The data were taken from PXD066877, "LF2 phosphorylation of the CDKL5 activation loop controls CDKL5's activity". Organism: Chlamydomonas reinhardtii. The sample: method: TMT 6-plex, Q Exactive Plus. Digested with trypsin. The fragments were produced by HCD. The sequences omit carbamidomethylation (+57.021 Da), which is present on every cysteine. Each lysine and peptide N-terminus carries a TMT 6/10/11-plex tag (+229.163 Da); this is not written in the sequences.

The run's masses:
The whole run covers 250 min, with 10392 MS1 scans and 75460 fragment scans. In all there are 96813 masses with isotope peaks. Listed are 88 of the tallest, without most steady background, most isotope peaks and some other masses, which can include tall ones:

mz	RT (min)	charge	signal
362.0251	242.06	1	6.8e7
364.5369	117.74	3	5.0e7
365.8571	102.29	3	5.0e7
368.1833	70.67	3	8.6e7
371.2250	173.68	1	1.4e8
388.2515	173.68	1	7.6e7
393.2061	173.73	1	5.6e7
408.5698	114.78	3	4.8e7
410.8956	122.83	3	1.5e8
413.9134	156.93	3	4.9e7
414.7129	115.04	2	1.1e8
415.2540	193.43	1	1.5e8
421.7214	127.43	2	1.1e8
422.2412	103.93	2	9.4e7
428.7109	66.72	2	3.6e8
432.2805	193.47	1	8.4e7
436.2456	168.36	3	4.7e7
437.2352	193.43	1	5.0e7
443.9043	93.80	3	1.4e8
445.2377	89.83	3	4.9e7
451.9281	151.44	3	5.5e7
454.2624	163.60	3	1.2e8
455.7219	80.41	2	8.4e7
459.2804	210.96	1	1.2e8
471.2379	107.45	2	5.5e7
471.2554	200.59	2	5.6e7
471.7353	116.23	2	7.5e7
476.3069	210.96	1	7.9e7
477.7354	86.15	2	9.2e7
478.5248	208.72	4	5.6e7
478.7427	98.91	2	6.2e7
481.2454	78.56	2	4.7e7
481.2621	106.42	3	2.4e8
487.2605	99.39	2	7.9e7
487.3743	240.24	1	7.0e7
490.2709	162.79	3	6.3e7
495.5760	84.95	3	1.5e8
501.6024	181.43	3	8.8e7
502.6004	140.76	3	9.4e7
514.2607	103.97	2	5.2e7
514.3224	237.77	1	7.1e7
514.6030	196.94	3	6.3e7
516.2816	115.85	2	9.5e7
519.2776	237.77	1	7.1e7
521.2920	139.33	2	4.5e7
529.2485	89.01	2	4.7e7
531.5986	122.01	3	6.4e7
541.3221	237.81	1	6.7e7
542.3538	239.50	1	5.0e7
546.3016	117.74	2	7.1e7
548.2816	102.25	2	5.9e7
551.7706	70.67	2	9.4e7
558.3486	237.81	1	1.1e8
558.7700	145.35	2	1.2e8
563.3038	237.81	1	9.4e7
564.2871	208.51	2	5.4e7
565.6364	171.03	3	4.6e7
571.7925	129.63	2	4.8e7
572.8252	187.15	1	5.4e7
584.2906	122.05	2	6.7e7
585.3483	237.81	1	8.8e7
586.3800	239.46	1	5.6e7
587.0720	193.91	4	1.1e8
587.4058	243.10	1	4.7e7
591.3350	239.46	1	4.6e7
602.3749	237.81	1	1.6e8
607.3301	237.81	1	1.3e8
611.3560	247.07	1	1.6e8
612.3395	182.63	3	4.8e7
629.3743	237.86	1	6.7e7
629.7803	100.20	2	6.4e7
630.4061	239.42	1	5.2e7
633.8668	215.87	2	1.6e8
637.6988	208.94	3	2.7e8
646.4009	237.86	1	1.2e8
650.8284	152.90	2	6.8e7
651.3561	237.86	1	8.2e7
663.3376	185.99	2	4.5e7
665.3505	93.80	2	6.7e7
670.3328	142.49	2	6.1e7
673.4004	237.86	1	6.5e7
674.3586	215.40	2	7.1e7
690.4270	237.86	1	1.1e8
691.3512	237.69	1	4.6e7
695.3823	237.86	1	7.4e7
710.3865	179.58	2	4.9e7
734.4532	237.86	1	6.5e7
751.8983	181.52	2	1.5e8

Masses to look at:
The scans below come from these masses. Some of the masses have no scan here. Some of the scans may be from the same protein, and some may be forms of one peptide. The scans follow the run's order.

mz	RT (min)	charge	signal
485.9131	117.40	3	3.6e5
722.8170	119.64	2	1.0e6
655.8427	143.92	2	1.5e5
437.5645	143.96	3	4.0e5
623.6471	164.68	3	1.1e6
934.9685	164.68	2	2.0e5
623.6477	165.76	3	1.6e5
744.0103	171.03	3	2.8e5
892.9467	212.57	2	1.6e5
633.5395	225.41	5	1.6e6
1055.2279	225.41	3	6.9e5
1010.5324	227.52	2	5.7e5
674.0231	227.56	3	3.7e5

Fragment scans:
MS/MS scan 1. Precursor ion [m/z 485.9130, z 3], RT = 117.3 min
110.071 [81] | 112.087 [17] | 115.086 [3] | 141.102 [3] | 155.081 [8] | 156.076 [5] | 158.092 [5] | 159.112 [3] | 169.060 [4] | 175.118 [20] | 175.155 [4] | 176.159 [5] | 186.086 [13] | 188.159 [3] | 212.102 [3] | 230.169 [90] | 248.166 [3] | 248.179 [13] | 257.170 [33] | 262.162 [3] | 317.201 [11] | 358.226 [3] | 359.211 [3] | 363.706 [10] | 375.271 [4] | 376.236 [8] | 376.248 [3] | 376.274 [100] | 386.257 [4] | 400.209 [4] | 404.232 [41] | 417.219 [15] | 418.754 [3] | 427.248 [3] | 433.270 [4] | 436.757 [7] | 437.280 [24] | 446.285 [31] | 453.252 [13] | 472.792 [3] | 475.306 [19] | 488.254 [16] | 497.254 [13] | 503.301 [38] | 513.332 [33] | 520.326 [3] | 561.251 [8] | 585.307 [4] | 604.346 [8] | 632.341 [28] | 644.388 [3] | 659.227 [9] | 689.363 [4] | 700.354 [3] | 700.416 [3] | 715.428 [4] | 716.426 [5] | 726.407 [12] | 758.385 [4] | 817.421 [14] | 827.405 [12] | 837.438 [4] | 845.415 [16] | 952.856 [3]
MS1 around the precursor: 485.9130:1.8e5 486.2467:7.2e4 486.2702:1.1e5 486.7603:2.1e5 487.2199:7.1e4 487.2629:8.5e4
Shortlist:
1. SSVEGS(+79.97)SHK - likely, 75%
2. SSVEGSS(+79.97)HK - long shot, 25%
Localization is not certain.
Explained peaks, assuming the first: 110.07 (imm H), 230.17 (whole tag), 257.17 (y2^2), 317.20 (b1), 363.71 (y5-H3PO4^2), 376.24 (a2), 376.27 (y1), 404.23 (b2), 453.25 (parent-H3PO4^3), 475.31 (a3), 503.30 (b3), 513.33 (y2), 604.35 (a4), 632.34 (b4), 689.36 (b5), 726.41 (y5-H3PO4), 758.39 (b6-H3PO4), 845.42 (b7-H3PO4)

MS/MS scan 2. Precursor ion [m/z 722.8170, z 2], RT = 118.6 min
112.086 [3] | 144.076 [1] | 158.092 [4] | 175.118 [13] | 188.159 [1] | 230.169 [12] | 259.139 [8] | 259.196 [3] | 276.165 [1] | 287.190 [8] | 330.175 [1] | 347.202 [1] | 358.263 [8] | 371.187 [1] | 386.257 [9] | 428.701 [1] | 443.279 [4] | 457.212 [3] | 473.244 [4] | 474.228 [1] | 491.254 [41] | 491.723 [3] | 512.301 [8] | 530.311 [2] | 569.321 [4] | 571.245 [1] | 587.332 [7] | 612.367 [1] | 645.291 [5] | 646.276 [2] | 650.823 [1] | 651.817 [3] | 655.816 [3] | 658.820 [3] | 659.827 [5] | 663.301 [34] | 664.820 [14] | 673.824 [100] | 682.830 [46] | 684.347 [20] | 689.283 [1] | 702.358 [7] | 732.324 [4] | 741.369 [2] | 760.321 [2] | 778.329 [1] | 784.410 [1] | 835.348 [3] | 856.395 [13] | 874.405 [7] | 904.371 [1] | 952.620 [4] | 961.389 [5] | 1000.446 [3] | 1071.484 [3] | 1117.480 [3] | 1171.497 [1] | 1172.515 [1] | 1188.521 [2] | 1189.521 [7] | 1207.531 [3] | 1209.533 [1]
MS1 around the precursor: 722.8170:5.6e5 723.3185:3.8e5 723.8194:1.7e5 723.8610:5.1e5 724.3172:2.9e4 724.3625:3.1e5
Shortlist: unassigned

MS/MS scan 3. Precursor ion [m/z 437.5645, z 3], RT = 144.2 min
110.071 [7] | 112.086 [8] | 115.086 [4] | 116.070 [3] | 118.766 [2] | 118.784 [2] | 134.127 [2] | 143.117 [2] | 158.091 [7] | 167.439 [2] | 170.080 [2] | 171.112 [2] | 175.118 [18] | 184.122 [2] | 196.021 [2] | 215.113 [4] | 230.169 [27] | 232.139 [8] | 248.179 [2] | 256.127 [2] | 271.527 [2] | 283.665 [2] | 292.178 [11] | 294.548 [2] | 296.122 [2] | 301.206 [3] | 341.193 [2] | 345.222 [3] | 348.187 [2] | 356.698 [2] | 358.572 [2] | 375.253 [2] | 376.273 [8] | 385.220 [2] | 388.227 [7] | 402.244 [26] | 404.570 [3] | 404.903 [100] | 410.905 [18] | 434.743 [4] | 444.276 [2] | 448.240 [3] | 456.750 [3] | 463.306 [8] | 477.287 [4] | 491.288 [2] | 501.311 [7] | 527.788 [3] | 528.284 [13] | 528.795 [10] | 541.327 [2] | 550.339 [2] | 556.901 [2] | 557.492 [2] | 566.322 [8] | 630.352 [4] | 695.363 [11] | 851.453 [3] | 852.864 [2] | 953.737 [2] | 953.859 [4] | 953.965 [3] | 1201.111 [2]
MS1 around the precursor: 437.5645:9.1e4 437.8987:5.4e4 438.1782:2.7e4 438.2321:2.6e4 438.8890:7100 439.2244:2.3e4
Shortlist:
1. AGS(+79.97)REVGLGR - near certain, 99%
Explained peaks: 112.09 (imm R-NH3), 143.12 (int GL-CO), 158.09 (y1-NH3), 171.11 (int GL), 175.12 (y1), 215.11 (y2-NH3), 230.17 (whole tag), 232.14 (y2), 292.18 (b4-H3PO4^2), 301.21 (b1), 345.22 (y3), 356.70 (b5-H3PO4^2), 385.22 (y4-NH3), 402.24 (y4), 404.90 (parent-H3PO4^3), 434.74 (b7-H3PO4^2), 456.75 (y9-H3PO4^2), 491.29 (b8-H3PO4^2), 501.31 (y5), 630.35 (y6)

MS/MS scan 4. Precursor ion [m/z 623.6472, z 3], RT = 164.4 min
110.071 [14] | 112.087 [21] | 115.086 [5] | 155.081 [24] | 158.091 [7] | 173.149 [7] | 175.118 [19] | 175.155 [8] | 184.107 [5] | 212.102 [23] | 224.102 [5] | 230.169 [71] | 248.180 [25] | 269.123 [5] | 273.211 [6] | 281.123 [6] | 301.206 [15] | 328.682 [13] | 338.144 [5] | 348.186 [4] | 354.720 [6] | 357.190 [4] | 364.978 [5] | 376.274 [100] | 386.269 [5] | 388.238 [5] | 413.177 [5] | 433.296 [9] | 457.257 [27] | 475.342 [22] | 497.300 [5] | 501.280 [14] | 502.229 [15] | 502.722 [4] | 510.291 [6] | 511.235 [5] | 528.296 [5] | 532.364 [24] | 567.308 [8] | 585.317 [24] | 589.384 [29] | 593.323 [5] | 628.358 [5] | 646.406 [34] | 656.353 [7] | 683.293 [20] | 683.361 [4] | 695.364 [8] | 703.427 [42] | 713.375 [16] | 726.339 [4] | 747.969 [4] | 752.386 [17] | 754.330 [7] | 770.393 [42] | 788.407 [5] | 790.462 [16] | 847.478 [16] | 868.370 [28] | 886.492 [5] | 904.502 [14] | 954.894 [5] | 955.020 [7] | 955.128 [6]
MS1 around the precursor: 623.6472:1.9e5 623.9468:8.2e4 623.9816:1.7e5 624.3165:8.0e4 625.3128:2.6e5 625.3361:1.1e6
Shortlist:
1. ASS(+79.97)AGAGGPGGSGGGGVK - very likely, 95%
Explained peaks: 155.08 (int GP), 212.10 (int GGP), 230.17 (whole tag), 269.12 (int GGPG), 273.21 (a1), 301.21 (b1), 376.27 (y1), 388.24 (b2), 413.18 (int PGGSGG), 457.26 (b3-H3PO4), 475.34 (y2), 501.28 (y10^2), 528.30 (b4-H3PO4), 532.36 (y3), 585.32 (b5-H3PO4), 589.38 (y4), 646.41 (y5), 656.35 (b6-H3PO4), 683.29 (b5), 703.43 (y6), 713.38 (b7-H3PO4), 726.34 (a6), 754.33 (b6), 770.39 (b8-H3PO4), 790.46 (y7), 847.48 (y8), 868.37 (b8), 886.49 (y9-H2O), 904.50 (y9)

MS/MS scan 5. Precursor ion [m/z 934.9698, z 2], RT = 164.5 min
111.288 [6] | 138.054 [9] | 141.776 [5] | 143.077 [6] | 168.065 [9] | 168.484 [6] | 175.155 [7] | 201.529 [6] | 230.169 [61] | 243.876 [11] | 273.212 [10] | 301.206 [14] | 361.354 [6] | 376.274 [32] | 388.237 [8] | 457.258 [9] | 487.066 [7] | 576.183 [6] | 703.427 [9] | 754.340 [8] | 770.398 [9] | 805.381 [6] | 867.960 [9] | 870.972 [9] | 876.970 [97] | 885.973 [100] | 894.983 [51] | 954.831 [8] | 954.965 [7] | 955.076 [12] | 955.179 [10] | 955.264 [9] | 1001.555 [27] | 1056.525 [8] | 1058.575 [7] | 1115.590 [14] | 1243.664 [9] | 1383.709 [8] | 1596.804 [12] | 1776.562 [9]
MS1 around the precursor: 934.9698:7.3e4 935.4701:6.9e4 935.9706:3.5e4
Same neutral mass as scan 4, at another charge and at about the same time. Shared peaks include scan 4's b1, b2, y1 and y6.
Shortlist:
1. ASS(+79.97)AGAGGPGGSGGGGVK - near certain, 98%
Explained peaks: 230.17 (whole tag), 273.21 (a1), 301.21 (b1), 376.27 (y1), 388.24 (b2), 457.26 (b3-H3PO4), 703.43 (y6), 770.40 (b8-H3PO4), 885.97 (parent-H3PO4^2), 1001.56 (y10), 1058.58 (y11), 1115.59 (y12), 1243.66 (y14), 1383.71 (y16-H3PO4)

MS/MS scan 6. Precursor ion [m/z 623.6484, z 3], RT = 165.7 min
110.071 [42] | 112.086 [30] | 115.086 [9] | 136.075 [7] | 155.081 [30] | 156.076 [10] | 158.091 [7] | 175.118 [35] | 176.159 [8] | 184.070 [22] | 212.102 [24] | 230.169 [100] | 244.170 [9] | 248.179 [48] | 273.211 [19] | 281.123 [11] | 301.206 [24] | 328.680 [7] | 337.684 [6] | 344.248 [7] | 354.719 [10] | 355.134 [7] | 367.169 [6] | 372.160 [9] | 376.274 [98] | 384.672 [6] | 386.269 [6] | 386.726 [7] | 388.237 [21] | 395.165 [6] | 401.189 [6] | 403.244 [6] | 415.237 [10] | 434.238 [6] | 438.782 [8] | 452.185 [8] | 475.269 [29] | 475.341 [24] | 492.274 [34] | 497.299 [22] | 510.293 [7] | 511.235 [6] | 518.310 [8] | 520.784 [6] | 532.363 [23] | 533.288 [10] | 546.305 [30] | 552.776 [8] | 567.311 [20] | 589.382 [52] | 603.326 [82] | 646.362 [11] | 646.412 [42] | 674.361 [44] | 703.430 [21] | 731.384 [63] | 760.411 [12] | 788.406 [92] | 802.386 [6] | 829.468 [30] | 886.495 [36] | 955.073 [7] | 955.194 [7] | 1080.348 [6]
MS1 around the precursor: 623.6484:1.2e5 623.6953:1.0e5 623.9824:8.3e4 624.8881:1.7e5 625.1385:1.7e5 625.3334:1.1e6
The same neutral mass as scan 5, at another charge. A modification may sit on another residue here, which would move the fragments between the two sites. The peaks in common include that scan's b1, b2, y1 and y6.
Shortlist:
1. ASSAGAGGPGGS(+79.97)GGGGVK - near certain, 99%
Explained peaks: 155.08 (int GP), 212.10 (int GGP), 230.17 (whole tag), 273.21 (a1), 301.21 (b1), 376.27 (y1), 386.73 (y7-H3PO4^2), 388.24 (b2), 415.24 (y8-H3PO4^2), 475.27 (b3), 475.34 (y2), 492.27 (y10-H3PO4^2), 518.31 (a4), 520.78 (y11-H3PO4^2), 532.36 (y3), 546.31 (b4), 589.38 (y4), 603.33 (b5), 674.36 (b6), 703.43 (y6), 731.38 (b7), 760.41 (a8), 788.41 (b8), 829.47 (y8-H3PO4), 886.50 (y9-H3PO4)

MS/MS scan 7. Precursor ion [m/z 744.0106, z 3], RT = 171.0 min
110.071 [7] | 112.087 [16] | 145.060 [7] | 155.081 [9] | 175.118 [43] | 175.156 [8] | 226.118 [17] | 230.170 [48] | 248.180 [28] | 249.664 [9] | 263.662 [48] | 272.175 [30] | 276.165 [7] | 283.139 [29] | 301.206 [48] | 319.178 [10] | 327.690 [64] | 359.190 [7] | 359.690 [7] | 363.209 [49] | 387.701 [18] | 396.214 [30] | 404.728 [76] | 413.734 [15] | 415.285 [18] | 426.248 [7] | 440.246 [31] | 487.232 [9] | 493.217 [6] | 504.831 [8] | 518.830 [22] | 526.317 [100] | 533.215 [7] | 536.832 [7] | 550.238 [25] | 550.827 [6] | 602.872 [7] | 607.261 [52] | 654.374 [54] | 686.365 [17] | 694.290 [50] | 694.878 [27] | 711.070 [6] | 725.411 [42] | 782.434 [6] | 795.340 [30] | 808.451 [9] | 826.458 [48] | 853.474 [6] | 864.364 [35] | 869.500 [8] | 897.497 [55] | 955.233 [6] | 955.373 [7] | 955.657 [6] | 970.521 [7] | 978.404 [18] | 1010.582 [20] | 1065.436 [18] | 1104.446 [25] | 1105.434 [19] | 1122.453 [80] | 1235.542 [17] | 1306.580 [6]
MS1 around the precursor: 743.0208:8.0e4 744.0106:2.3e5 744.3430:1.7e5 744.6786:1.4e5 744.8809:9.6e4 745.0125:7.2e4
Shortlist:
1. APQQATAIGSNS(+79.97)TSGGGCTR - very likely, 95%
Explained peaks: 112.09 (imm R-NH3), 145.06 (int GS), 175.12 (y1), 226.12 (int PQ), 230.17 (whole tag), 276.17 (y2), 301.21 (b1), 493.22 (y4), 526.32 (b3), 533.22 (y5-NH3), 550.24 (y5), 607.26 (y6), 654.37 (b4), 694.29 (y7), 725.41 (b5), 795.34 (y8), 808.45 (b6-H2O), 826.46 (b6), 864.36 (y9-H3PO4), 869.50 (a7), 897.50 (b7), 978.40 (y10-H3PO4), 1010.58 (b8), 1065.44 (y11-H3PO4), 1122.45 (y12-H3PO4), 1235.54 (y13-H3PO4), 1306.58 (y14-H3PO4)

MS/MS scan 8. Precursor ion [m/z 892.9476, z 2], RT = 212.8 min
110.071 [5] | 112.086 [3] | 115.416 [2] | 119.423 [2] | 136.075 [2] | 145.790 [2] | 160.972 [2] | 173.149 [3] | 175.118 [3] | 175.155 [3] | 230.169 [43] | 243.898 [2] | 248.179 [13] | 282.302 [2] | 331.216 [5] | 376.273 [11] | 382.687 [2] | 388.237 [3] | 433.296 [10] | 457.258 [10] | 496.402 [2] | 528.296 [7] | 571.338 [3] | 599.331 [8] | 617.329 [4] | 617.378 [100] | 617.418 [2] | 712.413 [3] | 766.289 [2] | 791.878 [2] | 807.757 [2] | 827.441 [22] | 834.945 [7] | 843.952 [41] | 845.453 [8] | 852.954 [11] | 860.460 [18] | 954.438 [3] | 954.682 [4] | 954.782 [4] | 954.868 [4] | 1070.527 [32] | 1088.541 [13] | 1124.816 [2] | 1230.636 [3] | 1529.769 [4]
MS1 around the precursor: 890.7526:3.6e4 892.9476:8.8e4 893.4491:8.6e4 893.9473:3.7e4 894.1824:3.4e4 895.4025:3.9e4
Shortlist:
1. TGS(+79.97)AALDGADPSGK - near certain, 99%
Explained peaks: 230.17 (whole tag), 331.22 (b1), 376.27 (y1), 388.24 (b2), 433.30 (y2), 457.26 (b3-H3PO4), 528.30 (b4-H3PO4), 599.33 (b5-H3PO4), 617.38 (y4), 712.41 (b6-H3PO4), 827.44 (b7-H3PO4), 843.95 (parent-H3PO4^2), 860.46 (y7), 1070.53 (b10-H3PO4), 1230.64 (y11)

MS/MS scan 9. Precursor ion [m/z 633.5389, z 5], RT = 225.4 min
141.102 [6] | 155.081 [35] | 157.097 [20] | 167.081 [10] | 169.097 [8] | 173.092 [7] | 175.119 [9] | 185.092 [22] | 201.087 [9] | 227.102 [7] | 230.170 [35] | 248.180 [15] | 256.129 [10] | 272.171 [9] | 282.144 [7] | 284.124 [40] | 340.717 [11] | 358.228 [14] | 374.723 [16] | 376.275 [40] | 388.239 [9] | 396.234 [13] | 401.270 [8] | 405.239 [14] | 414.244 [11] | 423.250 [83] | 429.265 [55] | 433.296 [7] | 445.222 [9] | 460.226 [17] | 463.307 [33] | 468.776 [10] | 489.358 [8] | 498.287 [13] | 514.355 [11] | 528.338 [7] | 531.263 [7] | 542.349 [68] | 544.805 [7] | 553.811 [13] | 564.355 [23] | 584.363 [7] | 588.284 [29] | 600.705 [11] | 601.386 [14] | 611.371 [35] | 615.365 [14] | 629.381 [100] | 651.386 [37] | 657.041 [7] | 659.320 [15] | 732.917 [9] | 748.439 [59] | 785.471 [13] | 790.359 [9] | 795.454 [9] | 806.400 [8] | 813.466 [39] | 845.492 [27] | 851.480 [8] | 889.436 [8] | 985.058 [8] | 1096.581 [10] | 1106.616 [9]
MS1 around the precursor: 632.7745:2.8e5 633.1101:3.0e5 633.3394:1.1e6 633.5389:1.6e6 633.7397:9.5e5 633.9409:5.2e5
Shortlist:
1. GAALSPSPGEPGLGSGKQTS(+79.97)PPSTSK isolated at M+1 - likely, 70%
2. GAALSPSPGEPGLGS(+79.97)GKQTSPPSTSK isolated at M+1 - long shot, 15%
3. GAALSPSPGEPGLGSGKQT(+79.97)SPPSTSK isolated at M+1 - long shot, 15%
Localization is not certain.
Explained peaks, assuming the first: 155.08 (int PG), 157.10 (int SP-CO), 167.08 (int SP-H2O), 185.09 (int SP), 227.10 (int EP), 230.17 (whole tag), 282.14 (int PSP), 284.12 (int PGE), 358.23 (b2), 374.72 (y5^2), 376.28 (y1), 401.27 (a3), 414.24 (y6-H2O^2), 423.25 (y6^2), 429.27 (b3), 463.31 (y2), 514.36 (a4), 542.35 (b4), 564.36 (y3), 601.39 (a5), 611.37 (b5-H2O), 629.38 (b5), 651.39 (y4), 748.44 (y5), 785.47 (a7), 795.45 (b7-H2O), 813.47 (b7), 845.49 (y6), 851.48 (y13-H3PO4^2), 985.06 (y16-H3PO4^2), 1096.58 (b10)

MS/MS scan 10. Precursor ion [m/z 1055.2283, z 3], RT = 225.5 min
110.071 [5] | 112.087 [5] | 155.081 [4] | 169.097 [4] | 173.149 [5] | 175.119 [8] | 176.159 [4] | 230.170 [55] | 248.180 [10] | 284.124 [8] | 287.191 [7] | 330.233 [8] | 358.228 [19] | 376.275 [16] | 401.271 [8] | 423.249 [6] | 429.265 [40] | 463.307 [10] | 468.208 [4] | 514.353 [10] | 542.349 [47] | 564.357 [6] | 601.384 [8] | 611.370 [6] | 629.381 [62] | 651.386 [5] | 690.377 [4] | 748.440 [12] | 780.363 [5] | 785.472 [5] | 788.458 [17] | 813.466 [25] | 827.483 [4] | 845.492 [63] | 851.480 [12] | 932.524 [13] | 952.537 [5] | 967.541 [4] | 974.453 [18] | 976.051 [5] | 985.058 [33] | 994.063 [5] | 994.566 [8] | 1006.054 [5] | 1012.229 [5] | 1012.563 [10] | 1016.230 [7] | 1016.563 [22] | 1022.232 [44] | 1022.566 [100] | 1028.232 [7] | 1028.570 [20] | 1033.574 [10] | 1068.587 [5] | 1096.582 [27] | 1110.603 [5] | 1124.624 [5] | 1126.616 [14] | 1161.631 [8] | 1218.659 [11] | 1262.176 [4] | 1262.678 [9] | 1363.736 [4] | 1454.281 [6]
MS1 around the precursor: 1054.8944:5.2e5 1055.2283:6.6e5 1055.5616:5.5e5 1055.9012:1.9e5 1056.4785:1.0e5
Shortlist:
1. GAALSPSPGEPGLGS(+79.97)GKQTSPPSTSK isolated at M+1 - near certain, 99%
Explained peaks: 155.08 (int PG), 230.17 (whole tag), 284.12 (int PGE), 287.19 (b1), 330.23 (a2), 358.23 (b2), 376.28 (y1), 401.27 (a3), 423.25 (y6^2), 429.27 (b3), 463.31 (y2), 468.21 (int PSPGE), 514.35 (a4), 542.35 (b4), 564.36 (y3), 601.38 (a5), 611.37 (b5-H2O), 629.38 (b5), 651.39 (y4), 748.44 (y5), 785.47 (a7), 788.46 (y11^2), 813.47 (b7), 827.48 (y6-H2O), 845.49 (y6), 851.48 (y13-H3PO4^2), 932.52 (y7), 952.54 (b17-H3PO4^2), 967.54 (b9), 985.06 (y16-H3PO4^2), 1022.23 (parent-H3PO4^3), 1022.57 (parent-H3PO4^3 isotope), 1033.57 (y8), 1068.59 (a10), 1096.58 (b10), 1110.60 (b20-H3PO4^2), 1126.62 (y19-H3PO4^2), 1161.63 (y9), 1218.66 (y21-H3PO4^2), 1262.18 (y22-H3PO4^2), 1262.68 (y22-H3PO4^2 isotope), 1363.74 (b13)

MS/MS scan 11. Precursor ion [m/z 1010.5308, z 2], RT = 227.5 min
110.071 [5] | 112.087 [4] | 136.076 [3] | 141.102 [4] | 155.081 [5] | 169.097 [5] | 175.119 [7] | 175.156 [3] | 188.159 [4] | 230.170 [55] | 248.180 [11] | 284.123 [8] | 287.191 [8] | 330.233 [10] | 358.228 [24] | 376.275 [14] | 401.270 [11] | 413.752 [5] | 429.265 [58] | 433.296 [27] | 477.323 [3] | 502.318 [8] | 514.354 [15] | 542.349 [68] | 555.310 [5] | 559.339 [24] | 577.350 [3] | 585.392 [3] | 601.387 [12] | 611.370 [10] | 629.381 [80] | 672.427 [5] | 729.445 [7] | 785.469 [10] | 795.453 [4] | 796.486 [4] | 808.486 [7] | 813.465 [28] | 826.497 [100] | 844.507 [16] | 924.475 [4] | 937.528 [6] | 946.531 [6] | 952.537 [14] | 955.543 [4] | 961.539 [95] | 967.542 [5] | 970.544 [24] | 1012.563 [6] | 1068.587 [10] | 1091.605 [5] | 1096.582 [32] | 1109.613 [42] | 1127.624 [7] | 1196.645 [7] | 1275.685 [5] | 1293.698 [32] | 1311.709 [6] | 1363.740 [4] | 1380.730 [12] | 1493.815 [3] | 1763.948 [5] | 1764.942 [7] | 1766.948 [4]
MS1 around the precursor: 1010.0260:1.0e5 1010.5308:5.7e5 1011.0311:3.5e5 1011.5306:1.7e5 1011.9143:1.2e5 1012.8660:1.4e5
Shortlist:
1. GAALSPSPGEPGLGS(+79.97)GK - near certain, 99%
Explained peaks: 155.08 (int PG), 230.17 (whole tag), 284.12 (int PGE), 287.19 (b1), 330.23 (a2), 358.23 (b2), 376.28 (y1), 401.27 (a3), 429.27 (b3), 433.30 (y2), 502.32 (y3-H3PO4), 514.35 (a4), 542.35 (b4), 555.31 (y10-H3PO4^2), 559.34 (y4-H3PO4), 601.39 (a5), 611.37 (b5-H2O), 629.38 (b5), 672.43 (y5-H3PO4), 729.45 (y6-H3PO4), 785.47 (a7), 795.45 (b7-H2O), 813.47 (b7), 826.50 (y7-H3PO4), 924.48 (y7), 955.54 (y8-H3PO4), 961.54 (parent-H3PO4^2), 967.54 (b9), 1012.56 (y9-H3PO4), 1068.59 (a10), 1096.58 (b10), 1109.61 (y10-H3PO4), 1196.65 (y11-H3PO4), 1293.70 (y12-H3PO4), 1363.74 (b13), 1380.73 (y13-H3PO4), 1493.82 (y14-H3PO4)

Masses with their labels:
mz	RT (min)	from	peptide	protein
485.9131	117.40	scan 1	SSVEGS(+79.97)SHK (site uncertain)	ABC transporter domain-containing protein (A0A2K3DUH3)
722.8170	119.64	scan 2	not assigned	-
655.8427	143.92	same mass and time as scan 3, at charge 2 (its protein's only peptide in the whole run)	AGS(+79.97)REVGLGR	Pyruvate kinase (A0A2K3DV78) (rests on one peptide)
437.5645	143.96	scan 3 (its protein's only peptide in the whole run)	AGS(+79.97)REVGLGR	Pyruvate kinase (A0A2K3DV78) (rests on one peptide)
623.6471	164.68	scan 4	ASS(+79.97)AGAGGPGGSGGGGVK	Cyclic nucleotide-binding domain-containing protein (A0A2K3E8I9)
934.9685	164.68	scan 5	ASS(+79.97)AGAGGPGGSGGGGVK	Cyclic nucleotide-binding domain-containing protein (A0A2K3E8I9)
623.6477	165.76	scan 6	ASSAGAGGPGGS(+79.97)GGGGVK	Cyclic nucleotide-binding domain-containing protein (A0A2K3E8I9)
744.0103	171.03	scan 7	APQQATAIGSNS(+79.97)TSGGGCTR	Cyclic nucleotide-binding domain-containing protein (A0A2K3E8I9)
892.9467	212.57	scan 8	TGS(+79.97)AALDGADPSGK	ABC transporter domain-containing protein (A0A2K3DUH3)
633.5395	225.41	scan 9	GAALSPSPGEPGLGSGKQTS(+79.97)PPSTSK isolated at M+1 (site uncertain)	Importin subunit alpha (A0A2K3E1G3)
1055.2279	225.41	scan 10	GAALSPSPGEPGLGS(+79.97)GKQTSPPSTSK isolated at M+1	Importin subunit alpha (A0A2K3E1G3)
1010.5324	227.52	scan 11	GAALSPSPGEPGLGS(+79.97)GK	Importin subunit alpha (A0A2K3E1G3)
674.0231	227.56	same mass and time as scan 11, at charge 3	GAALSPSPGEPGLGS(+79.97)GK	Importin subunit alpha (A0A2K3E1G3)

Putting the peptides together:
- Scans 1 and 8: 2 peptides of ABC transporter domain-containing protein (CHLRE_04g224500v5, A0A2K3DUH3). These scans cover residues 545-558 and 565-573 of its 1690 residues.
- Scans 4, 5, 6 and 7: 2 peptides of Cyclic nucleotide-binding domain-containing protein (CHLRE_01g069837v5, A0A2K3E8I9). These scans cover residues 935-954 and 1104-1121 of its 1581 residues.
- Scans 9, 10 and 11: 2 peptides of Importin subunit alpha (CHLRE_02g094350v5, A0A2K3E1G3). These scans cover residues 10-35 of its 721 residues.